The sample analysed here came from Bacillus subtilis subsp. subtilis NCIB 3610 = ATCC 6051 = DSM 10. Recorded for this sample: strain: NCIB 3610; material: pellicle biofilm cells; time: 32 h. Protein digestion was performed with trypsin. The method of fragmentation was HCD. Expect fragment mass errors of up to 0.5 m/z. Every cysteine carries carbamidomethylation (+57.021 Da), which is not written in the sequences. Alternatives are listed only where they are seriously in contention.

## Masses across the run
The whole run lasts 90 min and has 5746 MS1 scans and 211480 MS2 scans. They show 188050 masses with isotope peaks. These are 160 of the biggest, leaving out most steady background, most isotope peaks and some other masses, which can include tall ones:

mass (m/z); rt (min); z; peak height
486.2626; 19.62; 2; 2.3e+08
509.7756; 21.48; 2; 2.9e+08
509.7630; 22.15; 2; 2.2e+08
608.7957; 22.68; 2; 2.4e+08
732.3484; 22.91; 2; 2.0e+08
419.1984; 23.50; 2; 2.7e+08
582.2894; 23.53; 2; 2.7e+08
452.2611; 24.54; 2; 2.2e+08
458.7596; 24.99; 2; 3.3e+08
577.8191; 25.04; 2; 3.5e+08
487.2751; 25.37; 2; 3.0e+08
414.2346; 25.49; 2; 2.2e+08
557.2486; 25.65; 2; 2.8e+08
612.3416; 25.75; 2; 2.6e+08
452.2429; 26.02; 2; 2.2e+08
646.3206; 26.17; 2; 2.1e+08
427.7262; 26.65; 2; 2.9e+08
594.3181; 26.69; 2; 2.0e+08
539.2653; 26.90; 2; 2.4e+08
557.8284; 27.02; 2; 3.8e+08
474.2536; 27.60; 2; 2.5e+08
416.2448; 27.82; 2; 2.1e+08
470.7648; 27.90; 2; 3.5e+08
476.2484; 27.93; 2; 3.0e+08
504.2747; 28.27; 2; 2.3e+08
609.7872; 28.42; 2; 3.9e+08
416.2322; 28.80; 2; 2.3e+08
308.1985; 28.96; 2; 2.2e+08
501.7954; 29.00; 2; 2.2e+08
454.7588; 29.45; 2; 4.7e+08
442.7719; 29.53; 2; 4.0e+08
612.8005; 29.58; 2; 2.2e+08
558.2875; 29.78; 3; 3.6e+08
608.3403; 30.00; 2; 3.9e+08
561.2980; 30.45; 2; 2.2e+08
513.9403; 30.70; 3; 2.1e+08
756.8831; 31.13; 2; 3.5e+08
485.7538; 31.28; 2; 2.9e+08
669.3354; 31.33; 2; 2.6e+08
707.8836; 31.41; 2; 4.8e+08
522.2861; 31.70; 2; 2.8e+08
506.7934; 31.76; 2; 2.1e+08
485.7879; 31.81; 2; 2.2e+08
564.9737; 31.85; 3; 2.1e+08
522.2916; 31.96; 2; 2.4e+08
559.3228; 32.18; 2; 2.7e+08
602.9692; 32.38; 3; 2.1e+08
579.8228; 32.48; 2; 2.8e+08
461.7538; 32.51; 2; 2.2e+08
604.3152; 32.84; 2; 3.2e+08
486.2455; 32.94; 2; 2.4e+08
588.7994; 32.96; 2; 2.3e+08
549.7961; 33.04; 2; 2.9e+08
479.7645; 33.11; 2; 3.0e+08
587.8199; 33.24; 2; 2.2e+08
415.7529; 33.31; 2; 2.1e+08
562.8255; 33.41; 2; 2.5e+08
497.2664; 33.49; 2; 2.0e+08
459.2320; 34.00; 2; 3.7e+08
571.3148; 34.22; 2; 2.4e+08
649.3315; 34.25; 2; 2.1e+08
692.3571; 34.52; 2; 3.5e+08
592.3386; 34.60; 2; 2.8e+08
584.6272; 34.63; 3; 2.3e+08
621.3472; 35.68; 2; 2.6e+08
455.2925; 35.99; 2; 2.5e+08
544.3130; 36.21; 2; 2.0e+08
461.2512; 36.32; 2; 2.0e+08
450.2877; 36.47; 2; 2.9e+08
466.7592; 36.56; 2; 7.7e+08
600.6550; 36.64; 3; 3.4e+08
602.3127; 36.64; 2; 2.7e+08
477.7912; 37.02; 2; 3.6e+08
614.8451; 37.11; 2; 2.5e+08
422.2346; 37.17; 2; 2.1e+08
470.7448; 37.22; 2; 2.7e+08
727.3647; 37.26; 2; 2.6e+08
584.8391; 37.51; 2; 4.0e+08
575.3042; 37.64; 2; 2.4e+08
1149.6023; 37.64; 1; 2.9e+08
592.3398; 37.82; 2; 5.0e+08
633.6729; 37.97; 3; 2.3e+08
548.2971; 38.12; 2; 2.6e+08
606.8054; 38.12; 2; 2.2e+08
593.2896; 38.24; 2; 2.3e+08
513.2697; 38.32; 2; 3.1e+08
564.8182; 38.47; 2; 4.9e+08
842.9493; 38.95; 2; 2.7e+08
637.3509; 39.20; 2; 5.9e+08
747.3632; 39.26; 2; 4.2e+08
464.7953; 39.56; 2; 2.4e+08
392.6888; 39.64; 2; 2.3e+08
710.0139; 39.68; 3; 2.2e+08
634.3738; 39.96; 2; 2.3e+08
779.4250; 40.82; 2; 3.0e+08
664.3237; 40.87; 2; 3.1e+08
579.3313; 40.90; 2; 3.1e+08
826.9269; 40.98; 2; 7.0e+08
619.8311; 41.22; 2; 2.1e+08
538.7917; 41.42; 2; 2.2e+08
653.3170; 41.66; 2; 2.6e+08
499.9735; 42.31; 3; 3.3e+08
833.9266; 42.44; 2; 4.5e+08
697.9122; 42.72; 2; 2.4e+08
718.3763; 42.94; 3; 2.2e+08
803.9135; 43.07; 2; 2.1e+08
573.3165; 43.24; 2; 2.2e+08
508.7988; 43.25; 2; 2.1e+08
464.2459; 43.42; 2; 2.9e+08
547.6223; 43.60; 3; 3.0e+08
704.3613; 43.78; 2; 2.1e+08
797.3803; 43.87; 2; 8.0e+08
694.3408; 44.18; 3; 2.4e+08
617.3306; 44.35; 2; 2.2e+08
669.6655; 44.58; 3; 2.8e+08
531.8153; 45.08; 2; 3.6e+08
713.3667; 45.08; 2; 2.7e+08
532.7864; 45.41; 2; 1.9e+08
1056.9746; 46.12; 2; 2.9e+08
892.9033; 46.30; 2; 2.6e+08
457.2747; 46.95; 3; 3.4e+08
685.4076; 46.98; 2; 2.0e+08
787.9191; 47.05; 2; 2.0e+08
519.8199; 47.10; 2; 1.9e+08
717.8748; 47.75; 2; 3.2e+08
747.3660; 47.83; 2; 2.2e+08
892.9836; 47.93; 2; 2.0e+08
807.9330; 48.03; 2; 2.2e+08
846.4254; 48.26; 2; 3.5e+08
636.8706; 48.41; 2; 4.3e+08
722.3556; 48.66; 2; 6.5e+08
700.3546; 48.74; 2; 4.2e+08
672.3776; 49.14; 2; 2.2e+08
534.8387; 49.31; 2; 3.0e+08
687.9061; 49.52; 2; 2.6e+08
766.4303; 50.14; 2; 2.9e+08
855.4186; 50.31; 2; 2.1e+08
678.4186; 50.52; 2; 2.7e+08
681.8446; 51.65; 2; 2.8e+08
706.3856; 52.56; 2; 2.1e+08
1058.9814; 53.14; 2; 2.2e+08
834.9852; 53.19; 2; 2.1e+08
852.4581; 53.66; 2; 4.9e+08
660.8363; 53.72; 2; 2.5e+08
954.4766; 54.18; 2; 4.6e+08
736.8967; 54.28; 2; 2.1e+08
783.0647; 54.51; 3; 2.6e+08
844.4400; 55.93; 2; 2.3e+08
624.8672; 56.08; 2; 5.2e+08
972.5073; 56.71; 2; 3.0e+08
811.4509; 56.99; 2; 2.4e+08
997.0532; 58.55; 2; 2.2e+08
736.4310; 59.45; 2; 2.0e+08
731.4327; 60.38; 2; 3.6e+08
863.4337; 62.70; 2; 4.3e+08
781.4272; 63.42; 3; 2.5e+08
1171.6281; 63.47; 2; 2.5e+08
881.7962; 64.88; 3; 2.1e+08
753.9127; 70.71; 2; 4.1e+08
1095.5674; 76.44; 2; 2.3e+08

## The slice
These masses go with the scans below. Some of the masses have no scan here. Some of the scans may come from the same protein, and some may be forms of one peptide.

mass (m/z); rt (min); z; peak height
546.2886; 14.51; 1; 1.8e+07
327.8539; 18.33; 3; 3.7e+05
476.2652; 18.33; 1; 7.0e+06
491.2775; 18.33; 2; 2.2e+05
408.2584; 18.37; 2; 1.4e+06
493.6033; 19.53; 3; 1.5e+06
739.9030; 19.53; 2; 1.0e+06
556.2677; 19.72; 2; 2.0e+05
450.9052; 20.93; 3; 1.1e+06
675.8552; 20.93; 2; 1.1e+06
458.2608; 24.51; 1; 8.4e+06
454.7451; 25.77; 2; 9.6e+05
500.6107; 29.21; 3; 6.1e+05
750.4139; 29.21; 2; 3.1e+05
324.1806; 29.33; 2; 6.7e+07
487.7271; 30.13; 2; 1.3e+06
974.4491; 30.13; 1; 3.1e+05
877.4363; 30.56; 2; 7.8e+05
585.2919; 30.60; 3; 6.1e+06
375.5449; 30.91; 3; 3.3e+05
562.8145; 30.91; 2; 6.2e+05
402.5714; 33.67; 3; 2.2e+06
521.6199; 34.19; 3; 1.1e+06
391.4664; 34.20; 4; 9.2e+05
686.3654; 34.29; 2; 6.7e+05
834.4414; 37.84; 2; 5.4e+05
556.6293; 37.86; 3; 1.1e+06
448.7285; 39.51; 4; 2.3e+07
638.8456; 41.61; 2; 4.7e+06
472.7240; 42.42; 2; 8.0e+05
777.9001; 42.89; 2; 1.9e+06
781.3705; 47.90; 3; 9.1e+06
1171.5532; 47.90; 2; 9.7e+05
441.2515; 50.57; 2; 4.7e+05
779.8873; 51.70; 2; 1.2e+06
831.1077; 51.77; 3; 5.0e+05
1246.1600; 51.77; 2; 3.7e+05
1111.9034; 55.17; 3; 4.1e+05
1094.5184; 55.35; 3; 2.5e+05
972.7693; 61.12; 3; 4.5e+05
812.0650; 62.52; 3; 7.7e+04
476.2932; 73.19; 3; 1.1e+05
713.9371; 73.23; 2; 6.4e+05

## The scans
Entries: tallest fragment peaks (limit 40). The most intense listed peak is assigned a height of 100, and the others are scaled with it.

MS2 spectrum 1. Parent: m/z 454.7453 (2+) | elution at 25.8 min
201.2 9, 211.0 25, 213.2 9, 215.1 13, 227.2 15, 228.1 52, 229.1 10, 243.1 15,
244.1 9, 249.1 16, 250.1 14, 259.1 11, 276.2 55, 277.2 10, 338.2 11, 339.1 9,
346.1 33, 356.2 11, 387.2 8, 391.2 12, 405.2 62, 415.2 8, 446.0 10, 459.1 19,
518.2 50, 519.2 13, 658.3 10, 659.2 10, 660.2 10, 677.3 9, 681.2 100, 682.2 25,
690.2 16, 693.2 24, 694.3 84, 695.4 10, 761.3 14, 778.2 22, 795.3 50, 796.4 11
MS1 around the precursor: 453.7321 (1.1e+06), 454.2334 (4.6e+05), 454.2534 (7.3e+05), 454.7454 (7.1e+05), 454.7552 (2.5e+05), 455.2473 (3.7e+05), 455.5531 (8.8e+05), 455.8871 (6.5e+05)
First choice: LNYIETR
Confidence: very strong
Alternative assignments: none found
Assigned peaks:
ion	m/z
y2 +TR	276.2
y3 +E	405.2
y4 +I	518.2
y5 +Y	681.2
y6 +N	795.3
b2 +LN	228.1
b3 +Y	391.2
y2-NH3	259.1
y3-H2O	387.2
b2-NH3	211.0
y4 iso1	519.2
y5 iso1	682.2
y6 iso1	796.4

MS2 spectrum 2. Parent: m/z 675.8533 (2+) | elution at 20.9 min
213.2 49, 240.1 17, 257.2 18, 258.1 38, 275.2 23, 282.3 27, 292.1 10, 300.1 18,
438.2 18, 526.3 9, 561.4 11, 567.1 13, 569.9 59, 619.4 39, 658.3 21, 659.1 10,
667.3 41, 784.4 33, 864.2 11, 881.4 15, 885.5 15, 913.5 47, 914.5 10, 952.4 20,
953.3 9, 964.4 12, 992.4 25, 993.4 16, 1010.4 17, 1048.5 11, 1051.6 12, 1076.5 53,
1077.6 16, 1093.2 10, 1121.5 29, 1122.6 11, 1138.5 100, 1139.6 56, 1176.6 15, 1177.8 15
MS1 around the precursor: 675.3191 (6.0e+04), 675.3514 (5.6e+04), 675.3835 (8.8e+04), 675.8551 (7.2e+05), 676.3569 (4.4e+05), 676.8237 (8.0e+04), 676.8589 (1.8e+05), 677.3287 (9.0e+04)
First choice: LVSVNRDEYQK
Confidence: very strong
Alternative assignments: none found
Assigned peaks:
ion	m/z
y2 +QK	275.2
y3 +Y	438.2
y7	952.4
y8 +V	1051.6
y8++	526.3
y9 +S	1138.5
y9++	569.9
y10++ +V	619.4
b2 +LV	213.2
b3 +S	300.1
b7	784.4
b8 +E	913.5
b9 +Y	1076.5
y2-H2O	257.2
y2-NH3	258.1
y9-NH3	1121.5
b3-H2O	282.3
a8	885.5
a9	1048.5
a10	1176.6
b8 iso1	914.5
y7 iso1	953.3
b9 iso1	1077.6
y9-NH3 iso1	1122.6
y9 iso1	1139.6

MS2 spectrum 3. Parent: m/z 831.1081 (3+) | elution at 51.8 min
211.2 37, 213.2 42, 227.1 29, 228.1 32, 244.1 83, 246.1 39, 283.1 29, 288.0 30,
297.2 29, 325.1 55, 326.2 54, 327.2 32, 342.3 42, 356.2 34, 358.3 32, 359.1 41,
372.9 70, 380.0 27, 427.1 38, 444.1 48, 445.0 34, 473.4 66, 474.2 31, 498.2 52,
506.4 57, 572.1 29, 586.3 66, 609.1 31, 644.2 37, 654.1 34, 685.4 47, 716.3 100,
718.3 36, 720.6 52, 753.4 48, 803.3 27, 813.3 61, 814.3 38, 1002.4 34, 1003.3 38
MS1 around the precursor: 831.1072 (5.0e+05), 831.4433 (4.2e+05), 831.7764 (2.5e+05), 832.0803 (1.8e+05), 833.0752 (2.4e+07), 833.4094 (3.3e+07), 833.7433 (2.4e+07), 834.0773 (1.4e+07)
First choice: NEEAPLVNGQPVQLTEQGIDLVK
Confidence: very strong
Alternative assignments: none found
Assigned peaks:
ion	m/z
y2 +VK	246.1
y3 +L	359.1
y6 +GID	644.2
y9 +TEQ	1002.4
y13++	720.6
y15++ +GQ	813.3
b2 +NE	244.1
b3 +E	372.9
b4 +A	444.1
b6 +PL	654.1
b7 +V	753.4
y2-H2O	228.1
b2-NH3	227.1

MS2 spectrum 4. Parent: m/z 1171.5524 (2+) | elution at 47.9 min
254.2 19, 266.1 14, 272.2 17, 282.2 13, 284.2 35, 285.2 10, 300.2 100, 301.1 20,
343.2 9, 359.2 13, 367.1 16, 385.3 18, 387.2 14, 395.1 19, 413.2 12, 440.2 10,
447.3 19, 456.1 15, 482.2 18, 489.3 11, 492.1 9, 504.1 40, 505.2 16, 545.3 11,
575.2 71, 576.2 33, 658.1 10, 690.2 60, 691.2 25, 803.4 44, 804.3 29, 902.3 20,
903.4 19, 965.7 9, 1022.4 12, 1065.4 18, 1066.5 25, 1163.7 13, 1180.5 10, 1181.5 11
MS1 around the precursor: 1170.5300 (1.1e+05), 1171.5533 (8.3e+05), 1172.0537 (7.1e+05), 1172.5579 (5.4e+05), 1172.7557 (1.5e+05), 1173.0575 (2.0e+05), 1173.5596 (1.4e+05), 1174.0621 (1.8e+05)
First choice: EGIISSAQDFNDYVIDAGYHK
Confidence: very strong
Alternative assignments: none found
Assigned peaks:
ion	m/z
y2 +HK	284.2
y3 +Y	447.3
y4 +G	504.1
y5 +A	575.2
y6 +D	690.2
y7 +I	803.4
y8 +V	902.3
y9 +Y	1065.4
y10 +D	1180.5
b3 +EGI	300.2
b4 +I	413.2
b7 +SSA	658.1
y2-H2O	266.1
b3-H2O	282.2
b4-H2O	395.1
b5-H2O	482.2
a3	272.2
a4	385.3
y4 iso1	505.2
y5 iso1	576.2
y6 iso1	691.2
y7 iso1	804.3

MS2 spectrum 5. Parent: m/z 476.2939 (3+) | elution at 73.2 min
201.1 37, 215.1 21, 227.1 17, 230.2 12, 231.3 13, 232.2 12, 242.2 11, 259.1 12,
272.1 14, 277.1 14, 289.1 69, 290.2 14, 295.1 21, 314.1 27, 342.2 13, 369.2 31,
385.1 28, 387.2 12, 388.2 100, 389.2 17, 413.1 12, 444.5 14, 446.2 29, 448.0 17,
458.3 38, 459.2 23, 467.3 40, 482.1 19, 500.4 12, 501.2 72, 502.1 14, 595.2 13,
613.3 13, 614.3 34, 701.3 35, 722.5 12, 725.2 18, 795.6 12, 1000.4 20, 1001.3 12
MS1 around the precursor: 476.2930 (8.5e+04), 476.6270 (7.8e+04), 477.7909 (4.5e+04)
First choice: SIIIDAISLLVGGR
Confidence: very strong
Alternative assignments: none found
Assigned peaks:
ion	m/z
y3 +GGR	289.1
y4 +V	388.2
y5 +L	501.2
y6 +L	614.3
y7 +S	701.3
y10 +DAI	1000.4
b2 +SI	201.1
b3 +I	314.1
b6 +IDA	613.3
y2-NH3	215.1
y7-H2O++	342.2
b6-H2O	595.2
y4 iso1	389.2
y5 iso1	502.1
y10 iso1	1001.3

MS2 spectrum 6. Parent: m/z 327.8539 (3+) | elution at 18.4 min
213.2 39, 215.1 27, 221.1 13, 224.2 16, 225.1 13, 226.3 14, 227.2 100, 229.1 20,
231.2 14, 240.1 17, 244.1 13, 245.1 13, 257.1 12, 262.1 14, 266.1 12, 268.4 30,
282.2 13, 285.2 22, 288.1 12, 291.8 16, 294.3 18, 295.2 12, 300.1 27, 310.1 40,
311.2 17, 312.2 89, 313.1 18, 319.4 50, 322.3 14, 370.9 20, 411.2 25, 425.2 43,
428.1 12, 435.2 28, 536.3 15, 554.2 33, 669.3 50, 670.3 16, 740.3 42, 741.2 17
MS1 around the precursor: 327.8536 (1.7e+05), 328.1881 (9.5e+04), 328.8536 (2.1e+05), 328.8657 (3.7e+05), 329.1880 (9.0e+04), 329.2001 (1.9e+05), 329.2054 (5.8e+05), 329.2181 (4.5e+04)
First choice: KLADEIHR
Confidence: very strong
Alternative assignments: none found
Assigned peaks:
ion	m/z
y2 +HR	312.2
y3 +I	425.2
y3++	213.2
y4 +E	554.2
y5 +D	669.3
y6 +A	740.3
y6++	370.9
b4++	215.1
a3	285.2
y6 iso1	741.2

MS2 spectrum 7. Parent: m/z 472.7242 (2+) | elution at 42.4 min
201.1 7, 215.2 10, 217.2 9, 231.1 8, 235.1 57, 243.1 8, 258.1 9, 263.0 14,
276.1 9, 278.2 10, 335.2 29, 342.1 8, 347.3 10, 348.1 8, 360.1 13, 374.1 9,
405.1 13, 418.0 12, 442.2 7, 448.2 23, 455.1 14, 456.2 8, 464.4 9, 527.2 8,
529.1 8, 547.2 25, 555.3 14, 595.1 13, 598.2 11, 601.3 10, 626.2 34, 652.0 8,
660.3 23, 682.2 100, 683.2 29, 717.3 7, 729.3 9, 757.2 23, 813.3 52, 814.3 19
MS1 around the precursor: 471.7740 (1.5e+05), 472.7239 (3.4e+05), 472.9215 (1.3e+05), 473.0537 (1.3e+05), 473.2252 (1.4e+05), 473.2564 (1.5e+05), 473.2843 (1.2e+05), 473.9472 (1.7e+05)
First choice: MMSFIGMK
Confidence: very strong
Alternative assignments: none found
Assigned peaks:
ion	m/z
y2 +MK	278.2
y3 +G	335.2
y4 +I	448.2
y5 +F	595.1
y6 +S	682.2
y6++	342.1
y7 +M	813.3
b2 +MM	263.0
a2	235.1
y6 iso1	683.2
y7 iso1	814.3

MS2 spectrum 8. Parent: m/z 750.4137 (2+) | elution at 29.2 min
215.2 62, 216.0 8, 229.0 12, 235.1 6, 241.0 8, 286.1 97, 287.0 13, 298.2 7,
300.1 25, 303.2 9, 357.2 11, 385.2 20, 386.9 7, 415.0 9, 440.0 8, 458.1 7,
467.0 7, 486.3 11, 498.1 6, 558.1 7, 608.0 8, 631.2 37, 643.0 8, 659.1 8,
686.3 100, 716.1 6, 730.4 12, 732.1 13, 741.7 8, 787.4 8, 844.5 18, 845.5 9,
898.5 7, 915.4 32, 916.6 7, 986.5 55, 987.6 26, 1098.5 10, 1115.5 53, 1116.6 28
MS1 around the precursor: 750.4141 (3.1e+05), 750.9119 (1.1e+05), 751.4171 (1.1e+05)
First choice: DVAVEAANVSQIRK
Confidence: very strong
Alternative assignments: none found
Assigned peaks:
ion	m/z
y2 +RK	303.2
y5 +SQI	631.2
y6 +V	730.4
y7 +N	844.5
y8 +A	915.4
y9 +A	986.5
y10 +E	1115.5
y10++	558.1
y11++ +V	608.0
b2 +DV	215.2
b3 +A	286.1
b4 +V	385.2
y8-NH3	898.5
y10-NH3	1098.5
a4	357.2
a5	486.3
y7 iso1	845.5
y8 iso1	916.6
y9 iso1	987.6
y10 iso1	1116.6

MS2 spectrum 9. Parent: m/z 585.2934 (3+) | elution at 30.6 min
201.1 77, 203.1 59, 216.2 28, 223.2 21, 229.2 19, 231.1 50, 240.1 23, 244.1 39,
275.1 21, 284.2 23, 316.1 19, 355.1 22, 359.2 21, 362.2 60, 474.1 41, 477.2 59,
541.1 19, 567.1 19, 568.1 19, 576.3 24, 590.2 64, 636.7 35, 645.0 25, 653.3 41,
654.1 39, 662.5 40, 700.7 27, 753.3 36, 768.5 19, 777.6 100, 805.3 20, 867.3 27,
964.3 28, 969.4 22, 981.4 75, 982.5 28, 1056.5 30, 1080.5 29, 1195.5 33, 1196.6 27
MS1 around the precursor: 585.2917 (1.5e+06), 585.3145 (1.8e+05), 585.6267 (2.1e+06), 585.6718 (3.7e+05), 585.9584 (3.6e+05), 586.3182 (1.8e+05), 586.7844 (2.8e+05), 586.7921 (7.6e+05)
First choice: TVTEQDVNNYLDSKK
Confidence: very strong
Alternative assignments: none found
Assigned peaks:
ion	m/z
y2 +KK	275.1
y3 +S	362.2
y4 +D	477.2
y5 +L	590.2
y6 +Y	753.3
y7 +N	867.3
y8 +N	981.4
y9 +V	1080.5
y10 +D	1195.5
y11++ +Q	662.5
y13++ +TE	777.6
b2 +TV	201.1
b4++ +TE	216.2
y8-NH3	964.3
y13-H2O++	768.5
b5-H2O or y9++	541.1
y8 iso1	982.5
y10 iso1	1196.6

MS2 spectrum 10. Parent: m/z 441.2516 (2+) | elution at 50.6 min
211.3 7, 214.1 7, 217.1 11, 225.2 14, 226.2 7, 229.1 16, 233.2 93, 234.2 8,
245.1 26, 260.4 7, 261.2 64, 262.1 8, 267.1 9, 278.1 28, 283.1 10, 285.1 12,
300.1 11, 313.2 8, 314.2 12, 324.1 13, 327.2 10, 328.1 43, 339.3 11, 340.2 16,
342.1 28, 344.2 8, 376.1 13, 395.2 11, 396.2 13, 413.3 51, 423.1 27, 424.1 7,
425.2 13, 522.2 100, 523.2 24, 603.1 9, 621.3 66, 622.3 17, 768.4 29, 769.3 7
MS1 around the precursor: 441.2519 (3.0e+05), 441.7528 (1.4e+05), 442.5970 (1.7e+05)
First choice: LFVPFMK
Confidence: very strong
Alternative assignments: none found
Assigned peaks:
ion	m/z
y2 +MK	278.1
y3 +F	425.2
y4 +P	522.2
y5 +V	621.3
y6 +F	768.4
b2 +LF	261.2
b3-H2O	342.1
a2	233.2
y4 iso1	523.2
y5 iso1	622.3
y6 iso1	769.3

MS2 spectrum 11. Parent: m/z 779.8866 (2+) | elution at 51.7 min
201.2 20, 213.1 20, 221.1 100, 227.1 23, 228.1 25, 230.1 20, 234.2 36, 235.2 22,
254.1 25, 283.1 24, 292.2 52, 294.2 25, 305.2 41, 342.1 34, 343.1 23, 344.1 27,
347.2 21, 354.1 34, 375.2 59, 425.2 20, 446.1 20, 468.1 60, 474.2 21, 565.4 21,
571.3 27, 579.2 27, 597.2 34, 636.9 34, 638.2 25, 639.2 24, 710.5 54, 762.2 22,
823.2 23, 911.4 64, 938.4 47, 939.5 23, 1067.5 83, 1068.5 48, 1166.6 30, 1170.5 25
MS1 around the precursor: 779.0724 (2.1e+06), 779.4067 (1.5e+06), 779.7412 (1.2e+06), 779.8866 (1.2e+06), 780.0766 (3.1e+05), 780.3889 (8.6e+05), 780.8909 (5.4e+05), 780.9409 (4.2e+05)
First choice: YGATVEDILEYASK
Confidence: very strong
Alternative assignments: none found
Assigned peaks:
ion	m/z
y2 +SK	234.2
y3 +A	305.2
y4 +Y	468.1
y5 +E	597.2
y6 +L	710.5
y8 +DI	938.4
y9 +E	1067.5
y10 +V	1166.6
b2 +YG	221.1
b3 +A	292.2
y5-H2O	579.2
b4-H2O	375.2
b5-H2O	474.2
y8 iso1	939.5
y9 iso1	1068.5

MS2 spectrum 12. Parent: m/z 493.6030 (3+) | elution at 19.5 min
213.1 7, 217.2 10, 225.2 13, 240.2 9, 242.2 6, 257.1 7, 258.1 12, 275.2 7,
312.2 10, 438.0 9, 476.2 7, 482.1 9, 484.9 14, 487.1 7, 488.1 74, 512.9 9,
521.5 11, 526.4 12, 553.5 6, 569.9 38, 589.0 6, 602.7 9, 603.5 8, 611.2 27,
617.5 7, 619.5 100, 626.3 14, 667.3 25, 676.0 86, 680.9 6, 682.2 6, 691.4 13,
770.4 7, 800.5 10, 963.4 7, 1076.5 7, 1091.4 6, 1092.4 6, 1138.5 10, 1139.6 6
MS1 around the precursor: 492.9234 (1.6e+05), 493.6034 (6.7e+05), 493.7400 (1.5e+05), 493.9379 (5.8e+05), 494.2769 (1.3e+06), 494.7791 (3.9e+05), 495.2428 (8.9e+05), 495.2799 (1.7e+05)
Against scan 2, this peptide measures about 128.10 Da heavier. The peaks in common include that scan's y2, y3, y8++, y9, y9++ and y10++.
First choice: KLVSVNRDEYQK
Confidence: very strong
Alternative assignments: none found
Assigned peaks:
ion	m/z
y2 +QK	275.2
y3 +Y	438.0
y8++	526.4
y9 +S	1138.5
y9++	569.9
y10++ +V	619.5
y11++ +L	676.0
b2 +KL	242.2
b9++	521.5
b10++ +Y	602.7
y2-H2O	257.1
y2-NH3	258.1
b2-NH3	225.2
b6-H2O++ or y7-H2O+++	312.2
y9 iso1	1139.6

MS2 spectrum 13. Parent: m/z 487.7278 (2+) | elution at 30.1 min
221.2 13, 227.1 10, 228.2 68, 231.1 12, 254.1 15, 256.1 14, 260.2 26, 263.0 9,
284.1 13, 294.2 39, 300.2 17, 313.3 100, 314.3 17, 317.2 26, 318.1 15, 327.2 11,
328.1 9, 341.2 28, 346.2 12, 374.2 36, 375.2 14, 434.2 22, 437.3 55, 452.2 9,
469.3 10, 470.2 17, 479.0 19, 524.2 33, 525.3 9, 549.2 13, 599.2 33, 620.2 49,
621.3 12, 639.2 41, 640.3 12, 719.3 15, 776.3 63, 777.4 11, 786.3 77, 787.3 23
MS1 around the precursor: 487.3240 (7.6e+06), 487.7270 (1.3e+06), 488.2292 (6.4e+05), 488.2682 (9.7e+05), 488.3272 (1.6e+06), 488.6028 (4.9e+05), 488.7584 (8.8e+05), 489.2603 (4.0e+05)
First choice: STFDTEFK
Confidence: very strong
Alternative assignments: none found
Assigned peaks:
ion	m/z
y2 +FK	294.2
y4 +TE	524.2
y5 +D	639.2
y6 +F	786.3
precursor-H2O++	479.0
y4 iso1	525.3
y5 iso1	640.3
y6 iso1	787.3

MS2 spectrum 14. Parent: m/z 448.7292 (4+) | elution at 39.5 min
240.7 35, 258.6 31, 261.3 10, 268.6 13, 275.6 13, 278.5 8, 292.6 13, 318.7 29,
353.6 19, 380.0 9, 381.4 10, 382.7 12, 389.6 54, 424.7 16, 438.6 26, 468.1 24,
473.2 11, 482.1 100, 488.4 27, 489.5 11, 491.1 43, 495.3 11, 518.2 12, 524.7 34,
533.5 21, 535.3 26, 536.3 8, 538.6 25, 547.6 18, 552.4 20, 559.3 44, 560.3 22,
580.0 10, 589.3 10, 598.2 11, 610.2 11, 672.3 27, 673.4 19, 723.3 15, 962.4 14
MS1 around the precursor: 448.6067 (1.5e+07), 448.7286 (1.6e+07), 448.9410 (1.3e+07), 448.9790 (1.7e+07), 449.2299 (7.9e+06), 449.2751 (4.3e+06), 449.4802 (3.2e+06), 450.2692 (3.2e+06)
First choice: EKIDIEHDLFNYQK
Confidence: weak
Alternative assignments: TENTVQNMSLNDAVKK (very weak)
The fragments do not clearly separate these candidates.
Assigned peaks, taking the likeliest candidate:
ion	m/z
y2 +QK	275.6
y3 +Y	438.6
y4 +N	552.4
b8++	491.1
b9++ +L	547.6
b8-H2O++	482.1
b9-H2O++	538.6

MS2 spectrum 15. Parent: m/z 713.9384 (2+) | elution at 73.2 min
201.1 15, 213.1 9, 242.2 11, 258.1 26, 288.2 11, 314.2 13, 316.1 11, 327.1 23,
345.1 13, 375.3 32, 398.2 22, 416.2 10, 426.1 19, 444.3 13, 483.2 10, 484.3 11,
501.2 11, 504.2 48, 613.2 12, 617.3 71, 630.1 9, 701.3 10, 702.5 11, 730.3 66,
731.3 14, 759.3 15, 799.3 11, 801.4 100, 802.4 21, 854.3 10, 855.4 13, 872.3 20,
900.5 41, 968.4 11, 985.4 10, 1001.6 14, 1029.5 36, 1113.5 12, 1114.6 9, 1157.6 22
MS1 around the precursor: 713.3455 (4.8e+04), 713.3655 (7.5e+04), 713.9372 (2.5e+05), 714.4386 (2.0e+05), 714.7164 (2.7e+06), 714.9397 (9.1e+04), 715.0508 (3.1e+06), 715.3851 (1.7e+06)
Same neutral mass as scan 5, at another charge and at about the same time. Recurring here: that scan's b2, b3, b6, y5 and y7.
First choice: SIIIDAISLLVGGR
Confidence: strong
Alternative assignments: none found
Assigned peaks:
ion	m/z
y5	501.2
y7 +SL	701.3
y11	1113.5
b2 +SI	201.1
b3 +I	314.2
b6 +IDA	613.2
y5-H2O	483.2
y11 iso1	1114.6

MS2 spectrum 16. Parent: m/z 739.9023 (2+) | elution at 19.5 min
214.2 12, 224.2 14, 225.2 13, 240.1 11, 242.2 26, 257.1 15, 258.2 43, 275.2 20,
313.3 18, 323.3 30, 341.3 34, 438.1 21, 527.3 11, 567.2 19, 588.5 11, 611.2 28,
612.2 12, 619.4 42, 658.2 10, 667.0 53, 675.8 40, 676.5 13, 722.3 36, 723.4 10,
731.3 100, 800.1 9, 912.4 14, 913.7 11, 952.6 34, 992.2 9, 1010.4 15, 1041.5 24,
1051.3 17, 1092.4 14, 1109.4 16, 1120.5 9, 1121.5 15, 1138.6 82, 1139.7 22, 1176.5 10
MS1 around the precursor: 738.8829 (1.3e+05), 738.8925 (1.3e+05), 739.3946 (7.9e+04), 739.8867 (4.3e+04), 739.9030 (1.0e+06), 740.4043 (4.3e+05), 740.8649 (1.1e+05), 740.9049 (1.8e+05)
The same neutral mass as scan 12, in a different charge state and at about the same time. Recurring here: scan 12's b2, y2, y3, y9, y10++ and y11++.
First choice: KLVSVNRDEYQK
Confidence: very strong
Alternative assignments: none found
Assigned peaks:
ion	m/z
y2 +QK	275.2
y3 +Y	438.1
y4 +E	567.2
y7 +NRD	952.6
y9 +SV	1138.6
y10++ +V	619.4
y11++ +L	675.8
b2 +KL	242.2
b3 +V	341.3
b5 +SV	527.3
b9	1041.5
y2-H2O	257.1
y2-NH3	258.2
y9-H2O	1120.5
y9-NH3	1121.5
b2-H2O	224.2
b3-H2O	323.3
a2	214.2
a3	313.3
b11++ or y11-H2O++	667.0
precursor-H2O++	731.3
y9 iso1	1139.7

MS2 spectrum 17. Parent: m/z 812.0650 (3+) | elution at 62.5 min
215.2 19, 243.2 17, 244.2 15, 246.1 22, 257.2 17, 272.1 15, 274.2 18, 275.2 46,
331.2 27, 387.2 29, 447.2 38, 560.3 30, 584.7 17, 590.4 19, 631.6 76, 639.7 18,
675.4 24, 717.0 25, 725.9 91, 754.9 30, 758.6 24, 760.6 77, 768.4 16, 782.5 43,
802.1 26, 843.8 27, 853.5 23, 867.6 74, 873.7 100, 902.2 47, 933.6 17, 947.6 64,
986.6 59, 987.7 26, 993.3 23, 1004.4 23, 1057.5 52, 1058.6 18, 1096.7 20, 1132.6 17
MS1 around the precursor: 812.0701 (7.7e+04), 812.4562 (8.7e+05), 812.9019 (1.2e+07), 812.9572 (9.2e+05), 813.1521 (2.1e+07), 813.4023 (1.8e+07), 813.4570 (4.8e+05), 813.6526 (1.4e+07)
First choice: not identified

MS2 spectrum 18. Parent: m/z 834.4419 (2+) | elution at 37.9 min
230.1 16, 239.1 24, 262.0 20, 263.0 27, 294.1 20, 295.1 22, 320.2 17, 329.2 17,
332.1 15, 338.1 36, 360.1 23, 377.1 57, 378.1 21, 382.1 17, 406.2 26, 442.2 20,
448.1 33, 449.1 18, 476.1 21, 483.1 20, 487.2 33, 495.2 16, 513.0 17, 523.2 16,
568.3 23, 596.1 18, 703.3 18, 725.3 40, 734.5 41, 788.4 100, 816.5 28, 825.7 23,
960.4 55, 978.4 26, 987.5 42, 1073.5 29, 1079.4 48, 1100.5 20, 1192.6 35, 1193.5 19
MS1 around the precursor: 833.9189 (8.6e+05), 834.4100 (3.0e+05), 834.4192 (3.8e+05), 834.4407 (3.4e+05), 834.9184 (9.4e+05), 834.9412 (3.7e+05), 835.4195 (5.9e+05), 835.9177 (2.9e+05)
First choice: TVHTELGNITDVVNR
Confidence: very strong
Alternative assignments: none found
Assigned peaks:
ion	m/z
y4	487.2
y6 +TD	703.3
y7 +I	816.5
y9 +GN	987.5
y10 +L	1100.5
y13++ +HTE	734.5
b3 +TVH	338.1
b5 +TE	568.3
b3-H2O	320.2
precursor-H2O++	825.7

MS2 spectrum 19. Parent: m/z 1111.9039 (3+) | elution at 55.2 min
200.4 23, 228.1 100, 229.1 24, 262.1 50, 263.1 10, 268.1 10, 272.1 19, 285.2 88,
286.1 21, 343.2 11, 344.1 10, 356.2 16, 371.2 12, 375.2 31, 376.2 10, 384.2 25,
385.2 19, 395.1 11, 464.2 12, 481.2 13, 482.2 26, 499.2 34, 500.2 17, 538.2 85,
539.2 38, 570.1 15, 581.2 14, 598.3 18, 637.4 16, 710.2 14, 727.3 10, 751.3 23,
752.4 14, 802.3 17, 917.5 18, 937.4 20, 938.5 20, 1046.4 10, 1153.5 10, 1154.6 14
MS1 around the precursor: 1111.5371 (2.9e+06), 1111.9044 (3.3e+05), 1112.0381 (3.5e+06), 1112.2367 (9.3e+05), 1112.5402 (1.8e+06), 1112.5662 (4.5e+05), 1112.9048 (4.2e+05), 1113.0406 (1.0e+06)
First choice: AGTATDATIQSLLPHLEKDDILIDGGNTYYK
Confidence: weak
Alternative assignments: none found
Assigned peaks:
ion	m/z
y8	917.5
y18++	1046.4
y6-H2O	727.3
b5-H2O	384.2
b6-H2O	499.2
b7-H2O	570.1
y7 or b9	802.3

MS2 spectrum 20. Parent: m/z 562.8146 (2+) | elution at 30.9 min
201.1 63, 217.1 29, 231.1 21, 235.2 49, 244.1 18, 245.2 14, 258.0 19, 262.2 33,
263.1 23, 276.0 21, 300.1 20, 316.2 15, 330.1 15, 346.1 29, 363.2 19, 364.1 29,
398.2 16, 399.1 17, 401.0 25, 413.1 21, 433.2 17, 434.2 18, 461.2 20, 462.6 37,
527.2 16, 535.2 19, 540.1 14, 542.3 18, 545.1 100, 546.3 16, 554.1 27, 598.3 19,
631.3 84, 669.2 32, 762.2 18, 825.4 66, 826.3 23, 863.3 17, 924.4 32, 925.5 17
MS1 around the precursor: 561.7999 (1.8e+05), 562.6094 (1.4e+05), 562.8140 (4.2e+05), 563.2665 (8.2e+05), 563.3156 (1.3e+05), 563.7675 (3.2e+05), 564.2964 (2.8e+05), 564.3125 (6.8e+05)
First choice: SLVGVAHAGWK
Confidence: very strong
Alternative assignments: none found
Assigned peaks:
ion	m/z
y4	461.2
y5 +H	598.3
y6 +A	669.2
y8 +GV	825.4
y8++	413.1
y9 +V	924.4
y9++	462.6
b2 +SL	201.1
b3 +V	300.1
b6 +GVA	527.2
y2-NH3	316.2
y8 iso1	826.3
y9 iso1	925.5

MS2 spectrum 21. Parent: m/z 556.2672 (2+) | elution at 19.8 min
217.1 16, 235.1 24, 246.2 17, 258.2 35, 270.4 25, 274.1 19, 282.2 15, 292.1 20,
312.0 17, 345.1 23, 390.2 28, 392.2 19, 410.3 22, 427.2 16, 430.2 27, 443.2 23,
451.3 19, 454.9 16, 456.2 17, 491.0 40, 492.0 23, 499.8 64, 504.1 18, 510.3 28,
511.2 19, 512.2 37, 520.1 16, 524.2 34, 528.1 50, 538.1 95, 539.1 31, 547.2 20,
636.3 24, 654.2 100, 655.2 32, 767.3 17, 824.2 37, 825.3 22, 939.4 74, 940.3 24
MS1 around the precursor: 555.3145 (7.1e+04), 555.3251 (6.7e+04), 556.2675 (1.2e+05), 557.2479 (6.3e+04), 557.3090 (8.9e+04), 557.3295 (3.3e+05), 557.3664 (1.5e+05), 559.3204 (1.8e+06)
First choice: ATDGIYTNEK
Confidence: weak
Alternative assignments: ATDGLYTNEK (weak)
Mass alone cannot separate the I and L versions.
Assigned peaks, taking the likeliest candidate:
ion	m/z
y3 +NEK	390.2
y4 +T	491.0
y5 +Y	654.2
y6 +I	767.3
y7 +G	824.2
y8 +D	939.4
b4	345.1
y5-H2O	636.3
precursor-H2O++	547.2
y5 iso1	655.2
y7 iso1	825.3
y8 iso1	940.3

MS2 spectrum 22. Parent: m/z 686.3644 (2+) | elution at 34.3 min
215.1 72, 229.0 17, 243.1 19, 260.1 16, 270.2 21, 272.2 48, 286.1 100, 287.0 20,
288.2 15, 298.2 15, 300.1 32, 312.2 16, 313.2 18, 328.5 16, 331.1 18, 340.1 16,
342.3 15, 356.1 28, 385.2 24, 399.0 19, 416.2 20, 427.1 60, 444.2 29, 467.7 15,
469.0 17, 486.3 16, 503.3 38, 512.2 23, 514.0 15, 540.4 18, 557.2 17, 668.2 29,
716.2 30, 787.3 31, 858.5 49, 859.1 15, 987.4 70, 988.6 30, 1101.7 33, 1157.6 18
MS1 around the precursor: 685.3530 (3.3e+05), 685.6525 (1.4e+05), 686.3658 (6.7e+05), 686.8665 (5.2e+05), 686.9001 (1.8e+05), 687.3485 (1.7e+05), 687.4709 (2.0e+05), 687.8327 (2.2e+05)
Relative to scan 8, the neutral mass is about 128.10 Da lighter. The peaks in common include that scan's b2, b3 and b4. Shifted by that mass: scan 8's y5 to 503.3 (y4 here), y7 to 716.2 (y6 here), y8 to 787.3 (y7 here), y9 to 858.5 (y8 here), y10 to 987.4 (y9 here).
First choice: DVAVEAANVSQIR
Confidence: very strong
Alternative assignments: none found
Assigned peaks:
ion	m/z
y2 +IR	288.2
y3 +Q	416.2
y4 +S	503.3
y6 +NV	716.2
y7 +A	787.3
y8 +A	858.5
y9 +E	987.4
y11 +AV	1157.6
b2 +DV	215.1
b3 +A	286.1
b4 +V	385.2
y2-H2O	270.2
a6	557.2
y9 iso1	988.6

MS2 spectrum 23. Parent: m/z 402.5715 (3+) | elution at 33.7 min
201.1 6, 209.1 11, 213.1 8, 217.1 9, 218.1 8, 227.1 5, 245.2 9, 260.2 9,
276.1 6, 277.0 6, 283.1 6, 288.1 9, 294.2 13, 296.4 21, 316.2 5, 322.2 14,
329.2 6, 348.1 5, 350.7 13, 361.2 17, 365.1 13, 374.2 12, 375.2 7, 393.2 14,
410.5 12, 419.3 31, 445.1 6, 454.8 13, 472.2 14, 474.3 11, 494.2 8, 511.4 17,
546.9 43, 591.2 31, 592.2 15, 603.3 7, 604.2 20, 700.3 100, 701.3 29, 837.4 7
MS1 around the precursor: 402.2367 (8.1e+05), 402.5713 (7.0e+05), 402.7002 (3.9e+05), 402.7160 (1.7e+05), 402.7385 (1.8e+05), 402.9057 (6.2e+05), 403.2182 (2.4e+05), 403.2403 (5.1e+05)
First choice: IALAHPEVSIR
Confidence: very strong
Alternative assignments: none found
Assigned peaks:
ion	m/z
y2 +IR	288.1
y4 +VS	474.3
y6 +PE	700.3
y6++	350.7
y7 +H	837.4
y7++	419.3
y8++ +A	454.8
y9++ +L	511.4
y10++ +A	546.9
y10+++	365.1
y6 iso1	701.3

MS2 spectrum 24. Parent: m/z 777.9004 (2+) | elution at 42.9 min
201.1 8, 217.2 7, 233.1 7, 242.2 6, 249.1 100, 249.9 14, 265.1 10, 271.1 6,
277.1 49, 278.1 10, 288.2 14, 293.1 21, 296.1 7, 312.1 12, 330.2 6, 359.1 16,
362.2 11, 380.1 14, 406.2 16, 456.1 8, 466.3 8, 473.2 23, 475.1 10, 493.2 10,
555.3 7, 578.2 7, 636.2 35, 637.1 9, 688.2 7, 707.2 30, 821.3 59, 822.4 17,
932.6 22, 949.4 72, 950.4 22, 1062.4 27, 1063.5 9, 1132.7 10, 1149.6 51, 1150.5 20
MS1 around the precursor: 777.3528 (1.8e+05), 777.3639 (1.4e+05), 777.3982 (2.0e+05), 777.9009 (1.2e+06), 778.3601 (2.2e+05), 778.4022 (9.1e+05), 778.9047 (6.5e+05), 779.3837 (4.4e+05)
First choice: IYESLQNAYNALR
Confidence: very strong
Alternative assignments: none found
Assigned peaks:
ion	m/z
y2 +LR	288.2
y3 +A	359.1
y4 +N	473.2
y5 +Y	636.2
y6 +A	707.2
y7 +N	821.3
y8 +Q	949.4
y9 +L	1062.4
y10 +S	1149.6
b2 +IY	277.1
b3 +E	406.2
b4 +S	493.2
y2-NH3	271.1
a2	249.1
a5	578.2
b4-H2O or y8++	475.1
y5 iso1	637.1
y7 iso1	822.4
y8 iso1	950.4
y9 iso1	1063.5
y10 iso1	1150.5

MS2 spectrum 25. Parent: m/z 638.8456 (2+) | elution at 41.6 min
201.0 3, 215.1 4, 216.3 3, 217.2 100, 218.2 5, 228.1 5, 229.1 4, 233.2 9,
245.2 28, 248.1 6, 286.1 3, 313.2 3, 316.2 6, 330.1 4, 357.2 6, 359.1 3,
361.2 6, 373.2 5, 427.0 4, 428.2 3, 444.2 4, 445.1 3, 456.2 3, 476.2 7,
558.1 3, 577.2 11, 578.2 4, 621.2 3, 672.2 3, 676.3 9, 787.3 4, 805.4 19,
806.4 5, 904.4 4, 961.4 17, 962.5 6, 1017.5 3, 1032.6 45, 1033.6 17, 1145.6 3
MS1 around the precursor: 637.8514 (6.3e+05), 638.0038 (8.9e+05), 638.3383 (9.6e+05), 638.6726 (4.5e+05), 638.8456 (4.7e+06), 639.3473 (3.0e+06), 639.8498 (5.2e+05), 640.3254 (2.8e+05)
First choice: MIAGVEVTDLTK
Confidence: very strong
Alternative assignments: none found
Assigned peaks:
ion	m/z
y2 +TK	248.1
y3 +L	361.2
y4 +D	476.2
y5 +T	577.2
y6 +V	676.3
y7 +E	805.4
y8 +V	904.4
y9 +G	961.4
y10 +A	1032.6
y11 +I	1145.6
b2 +MI	245.2
b3 +A	316.2
b4 +G	373.2
a2	217.2
a5	444.2
y5 iso1	578.2
y7 iso1	806.4
y9 iso1	962.5
y10 iso1	1033.6

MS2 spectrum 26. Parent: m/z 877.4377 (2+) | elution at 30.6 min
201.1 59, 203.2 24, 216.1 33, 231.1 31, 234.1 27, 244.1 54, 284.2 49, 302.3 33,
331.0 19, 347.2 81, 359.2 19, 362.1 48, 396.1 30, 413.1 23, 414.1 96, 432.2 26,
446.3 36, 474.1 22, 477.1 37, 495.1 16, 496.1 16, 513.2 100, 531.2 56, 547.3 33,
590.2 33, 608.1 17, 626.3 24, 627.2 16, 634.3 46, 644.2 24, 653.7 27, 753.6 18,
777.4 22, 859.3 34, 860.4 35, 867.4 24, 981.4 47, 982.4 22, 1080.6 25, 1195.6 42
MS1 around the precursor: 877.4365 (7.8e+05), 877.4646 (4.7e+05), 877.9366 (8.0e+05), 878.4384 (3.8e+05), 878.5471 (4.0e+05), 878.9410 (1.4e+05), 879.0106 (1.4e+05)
Same neutral mass as scan 9, at another charge and at about the same time. Recurring here: scan 9's y4, y5, y6, y7, y8, y9, y10 and y13++.
First choice: TVTEQDVNNYLDSKK
Confidence: very strong
Alternative assignments: none found
Assigned peaks:
ion	m/z
y3 +SKK	362.1
y4 +D	477.1
y5 +L	590.2
y6 +Y	753.6
y7 +N	867.4
y8 +N	981.4
y9 +V	1080.6
y10 +D	1195.6
y13++ +TEQ	777.4
b2 +TV	201.1
b3 +T	302.3
b3-H2O	284.2
b4-H2O	413.1
a5	531.2
y8 iso1	982.4

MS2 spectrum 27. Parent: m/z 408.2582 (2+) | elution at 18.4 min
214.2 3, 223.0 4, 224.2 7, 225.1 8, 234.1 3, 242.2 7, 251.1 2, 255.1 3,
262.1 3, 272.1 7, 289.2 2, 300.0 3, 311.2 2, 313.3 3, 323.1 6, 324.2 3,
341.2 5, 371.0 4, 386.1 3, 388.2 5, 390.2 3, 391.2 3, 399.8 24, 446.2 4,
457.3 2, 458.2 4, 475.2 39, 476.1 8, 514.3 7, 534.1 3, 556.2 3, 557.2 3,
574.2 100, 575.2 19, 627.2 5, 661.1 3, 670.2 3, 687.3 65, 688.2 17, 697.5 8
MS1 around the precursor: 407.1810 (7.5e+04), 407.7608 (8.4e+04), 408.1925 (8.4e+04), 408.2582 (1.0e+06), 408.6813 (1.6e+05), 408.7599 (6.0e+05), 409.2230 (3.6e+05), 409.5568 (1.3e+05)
Relative to scan 16, the neutral mass is about 663.29 Da lighter. Recurring here: scan 16's b2 and b3. Shifted by that mass: that scan's y7 to 289.2 (y2 here), y9 to 475.2 (y4 here).
First choice: KLVSVNR
Confidence: very strong
Alternative assignments: none found
Assigned peaks:
ion	m/z
y2 +NR	289.2
y3 +V	388.2
y4 +S	475.2
y5 +V	574.2
y6 +L	687.3
b2 +KL	242.2
b3 +V	341.2
y2-NH3	272.1
y4-H2O	457.3
y4-NH3	458.2
y5-H2O	556.2
b2-H2O	224.2
b2-NH3	225.1
b3-H2O	323.1
a2	214.2
a3	313.3
y4 iso1	476.1
y5 iso1	575.2
y6 iso1	688.2

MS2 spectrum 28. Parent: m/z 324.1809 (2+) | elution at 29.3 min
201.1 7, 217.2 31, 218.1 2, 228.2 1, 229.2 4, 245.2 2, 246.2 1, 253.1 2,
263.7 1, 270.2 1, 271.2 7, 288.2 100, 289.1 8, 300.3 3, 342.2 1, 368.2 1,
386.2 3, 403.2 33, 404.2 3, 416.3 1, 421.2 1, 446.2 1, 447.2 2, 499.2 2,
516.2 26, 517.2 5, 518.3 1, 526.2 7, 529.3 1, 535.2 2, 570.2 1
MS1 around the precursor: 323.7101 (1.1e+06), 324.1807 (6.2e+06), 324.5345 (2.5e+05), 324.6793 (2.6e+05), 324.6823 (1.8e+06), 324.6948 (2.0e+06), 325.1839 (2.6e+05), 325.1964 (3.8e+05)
First choice: unidentified

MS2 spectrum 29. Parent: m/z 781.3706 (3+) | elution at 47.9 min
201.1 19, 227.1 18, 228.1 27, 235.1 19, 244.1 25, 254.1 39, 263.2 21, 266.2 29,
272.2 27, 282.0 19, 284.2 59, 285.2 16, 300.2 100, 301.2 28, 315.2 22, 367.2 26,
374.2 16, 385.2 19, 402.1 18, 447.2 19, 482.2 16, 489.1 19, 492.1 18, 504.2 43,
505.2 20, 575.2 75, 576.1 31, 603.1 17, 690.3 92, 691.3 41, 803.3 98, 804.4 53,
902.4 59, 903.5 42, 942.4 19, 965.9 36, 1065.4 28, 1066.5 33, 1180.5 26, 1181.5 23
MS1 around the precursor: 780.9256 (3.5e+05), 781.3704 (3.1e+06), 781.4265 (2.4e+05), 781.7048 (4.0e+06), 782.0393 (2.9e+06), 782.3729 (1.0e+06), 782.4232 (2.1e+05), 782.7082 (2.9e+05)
The same neutral mass as scan 4, at another charge and at about the same time. The peaks in common include that scan's y3, y4, y5, y6, y7, y8, y9 and y10.
First choice: EGIISSAQDFNDYVIDAGYHK
Confidence: very strong
Alternative assignments: none found
Assigned peaks:
ion	m/z
y2 +HK	284.2
y3 +Y	447.2
y4 +G	504.2
y5 +A	575.2
y6 +D	690.3
y7 +I	803.3
y7++	402.1
y8 +V	902.4
y9 +Y	1065.4
y10 +D	1180.5
y17++	965.9
b3 +EGI	300.2
y2-H2O	266.2
b3-H2O	282.0
b5-H2O	482.2
a3	272.2
a4	385.2
y5 iso1	576.1
y6 iso1	691.3
y7 iso1	804.4
y8 iso1	903.5
y10 iso1	1181.5

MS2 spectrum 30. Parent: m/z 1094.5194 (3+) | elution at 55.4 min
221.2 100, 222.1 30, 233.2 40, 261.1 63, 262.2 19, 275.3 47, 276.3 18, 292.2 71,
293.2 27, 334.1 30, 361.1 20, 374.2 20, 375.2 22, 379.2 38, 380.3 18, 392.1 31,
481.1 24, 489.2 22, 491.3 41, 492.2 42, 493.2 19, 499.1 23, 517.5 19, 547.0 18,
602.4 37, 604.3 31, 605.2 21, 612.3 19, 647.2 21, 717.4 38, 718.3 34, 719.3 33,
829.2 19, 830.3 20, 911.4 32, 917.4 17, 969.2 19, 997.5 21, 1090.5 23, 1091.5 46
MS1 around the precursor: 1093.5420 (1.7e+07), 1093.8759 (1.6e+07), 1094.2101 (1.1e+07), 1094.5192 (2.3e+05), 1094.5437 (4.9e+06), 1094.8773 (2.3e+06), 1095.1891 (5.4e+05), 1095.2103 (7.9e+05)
First choice: MNTYHPFSLTTPSTLMIQDWAQTNQNNK
Confidence: strong
Alternative assignments: none found
Assigned peaks:
ion	m/z
y2 +NK	261.1
y3 +N	375.2
y6 +TNQ	718.3
y8 +AQ	917.4
b5	647.2
b9	1091.5
b19++	1090.5

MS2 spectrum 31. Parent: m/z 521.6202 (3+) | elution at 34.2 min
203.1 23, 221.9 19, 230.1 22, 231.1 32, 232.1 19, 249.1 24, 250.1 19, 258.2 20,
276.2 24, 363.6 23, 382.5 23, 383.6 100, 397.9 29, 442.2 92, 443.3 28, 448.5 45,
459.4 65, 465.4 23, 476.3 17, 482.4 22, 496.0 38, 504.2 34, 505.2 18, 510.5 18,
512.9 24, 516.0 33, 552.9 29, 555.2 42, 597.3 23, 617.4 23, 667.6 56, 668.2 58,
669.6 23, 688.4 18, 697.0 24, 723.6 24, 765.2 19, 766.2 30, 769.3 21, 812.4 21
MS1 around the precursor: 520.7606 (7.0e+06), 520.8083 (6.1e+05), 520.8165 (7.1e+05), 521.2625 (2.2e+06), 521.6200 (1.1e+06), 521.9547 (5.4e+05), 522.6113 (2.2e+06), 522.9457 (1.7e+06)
First choice: AVHEGYHTLLPIGR
Confidence: strong
Alternative assignments: none found
Assigned peaks:
ion	m/z
y4	442.2
y5 +L	555.2
y6 +L	668.2
y7 +T	769.3
y12++	697.0
b7++	397.9
b8++ +T	448.5
y4 iso1	443.3

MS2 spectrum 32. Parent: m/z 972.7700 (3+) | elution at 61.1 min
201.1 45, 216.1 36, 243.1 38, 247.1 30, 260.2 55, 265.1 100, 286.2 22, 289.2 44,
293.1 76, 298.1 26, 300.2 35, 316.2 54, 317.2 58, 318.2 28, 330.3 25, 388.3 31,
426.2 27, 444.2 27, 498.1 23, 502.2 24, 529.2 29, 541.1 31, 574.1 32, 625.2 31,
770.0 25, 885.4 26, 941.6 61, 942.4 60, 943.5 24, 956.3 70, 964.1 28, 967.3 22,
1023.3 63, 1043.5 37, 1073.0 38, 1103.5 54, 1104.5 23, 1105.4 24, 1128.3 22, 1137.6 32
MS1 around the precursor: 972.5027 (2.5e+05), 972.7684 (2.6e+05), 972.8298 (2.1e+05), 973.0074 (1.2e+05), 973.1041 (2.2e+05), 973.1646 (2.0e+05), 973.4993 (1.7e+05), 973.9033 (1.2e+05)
First choice: EYIADMFNTDLQSWVFADQTHDNR
Confidence: strong
Alternative assignments: none found
Assigned peaks:
ion	m/z
y2 +NR	289.2
y4 +HD	541.1
y7 +DQT	885.4
y8 +A	956.3
y9 +F	1103.5
b2 +EY	293.1
a2	265.1
y9 iso1	1104.5

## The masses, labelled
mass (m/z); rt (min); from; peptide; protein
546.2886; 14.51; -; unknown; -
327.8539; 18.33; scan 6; KLADEIHR; recN
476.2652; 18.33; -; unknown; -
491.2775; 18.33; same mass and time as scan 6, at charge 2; KLADEIHR; recN
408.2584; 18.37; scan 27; KLVSVNR; yqzC
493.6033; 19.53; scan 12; KLVSVNRDEYQK; yqzC
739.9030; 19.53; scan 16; KLVSVNRDEYQK; yqzC
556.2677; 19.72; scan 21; ATDGIYTNEK (I or L uncertain); ylmD
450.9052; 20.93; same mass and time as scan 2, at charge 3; LVSVNRDEYQK; yqzC
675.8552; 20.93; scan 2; LVSVNRDEYQK; yqzC
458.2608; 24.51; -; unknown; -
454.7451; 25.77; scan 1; LNYIETR; recN
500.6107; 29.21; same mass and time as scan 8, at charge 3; DVAVEAANVSQIRK; recN
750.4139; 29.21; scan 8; DVAVEAANVSQIRK; recN
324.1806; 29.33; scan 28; unknown; -
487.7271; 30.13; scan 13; STFDTEFK; recN
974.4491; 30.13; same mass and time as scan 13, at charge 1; STFDTEFK; recN
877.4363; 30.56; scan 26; TVTEQDVNNYLDSKK; yqzC
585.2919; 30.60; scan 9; TVTEQDVNNYLDSKK; yqzC
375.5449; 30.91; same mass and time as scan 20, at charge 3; SLVGVAHAGWK; ylmD
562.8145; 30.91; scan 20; SLVGVAHAGWK; ylmD
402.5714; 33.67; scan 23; IALAHPEVSIR; mutL
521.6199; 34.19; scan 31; AVHEGYHTLLPIGR; mutL
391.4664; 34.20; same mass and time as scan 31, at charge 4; AVHEGYHTLLPIGR; mutL
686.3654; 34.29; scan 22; DVAVEAANVSQIR; recN
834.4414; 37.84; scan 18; TVHTELGNITDVVNR; mutL
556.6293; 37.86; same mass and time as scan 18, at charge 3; TVHTELGNITDVVNR; mutL
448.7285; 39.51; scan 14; EKIDIEHDLFNYQK (only a guess); ntdA, if the peptide is right
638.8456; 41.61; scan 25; MIAGVEVTDLTK; recN
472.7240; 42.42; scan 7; MMSFIGMK; ylmD
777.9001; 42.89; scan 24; IYESLQNAYNALR; recN
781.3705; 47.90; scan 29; EGIISSAQDFNDYVIDAGYHK; yqzC
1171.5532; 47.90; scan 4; EGIISSAQDFNDYVIDAGYHK; yqzC
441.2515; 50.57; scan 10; LFVPFMK; dacC
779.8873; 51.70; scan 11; YGATVEDILEYASK; recN
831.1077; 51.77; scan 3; NEEAPLVNGQPVQLTEQGIDLVK; recN
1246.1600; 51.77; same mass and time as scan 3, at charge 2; NEEAPLVNGQPVQLTEQGIDLVK; recN
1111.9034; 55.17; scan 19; AGTATDATIQSLLPHLEKDDILIDGGNTYYK (uncertain); gndA, if the peptide is right
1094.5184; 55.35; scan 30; MNTYHPFSLTTPSTLMIQDWAQTNQNNK; ylmD
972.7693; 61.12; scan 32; EYIADMFNTDLQSWVFADQTHDNR; ylmD
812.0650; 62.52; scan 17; unknown; -
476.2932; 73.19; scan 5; SIIIDAISLLVGGR; recN
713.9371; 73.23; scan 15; SIIIDAISLLVGGR; recN

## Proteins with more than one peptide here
- Scans 1, 3, 5, 6, 8, 11, 13, 15, 22, 24 and 25: 10 peptides of DNA repair protein RecN (recN, P17894). These scans cover residues 36-49, 226-238, 299-305, 316-329, 357-370, 375-382, 392-399, 406-428 and 548-559 of its 576 residues.
- Scans 2, 4, 9, 12, 16, 26, 27 and 29: 5 peptides of Uncharacterized protein YqzC (yqzC, O32023). These scans cover residues 40-65 and 110-130 of its 154 residues.
- Scans 7, 20, 21, 30 and 32: 5 peptides of Purine nucleoside phosphorylase YlmD (ylmD, O31726). These scans cover residues 1-28, 67-90, 112-121, 143-153 and 269-276 of its 278 residues.
- Scans 18, 23 and 31: 3 peptides of DNA mismatch repair protein MutL (mutL, P49850). These scans cover residues 162-187 and 266-279 of its 627 residues.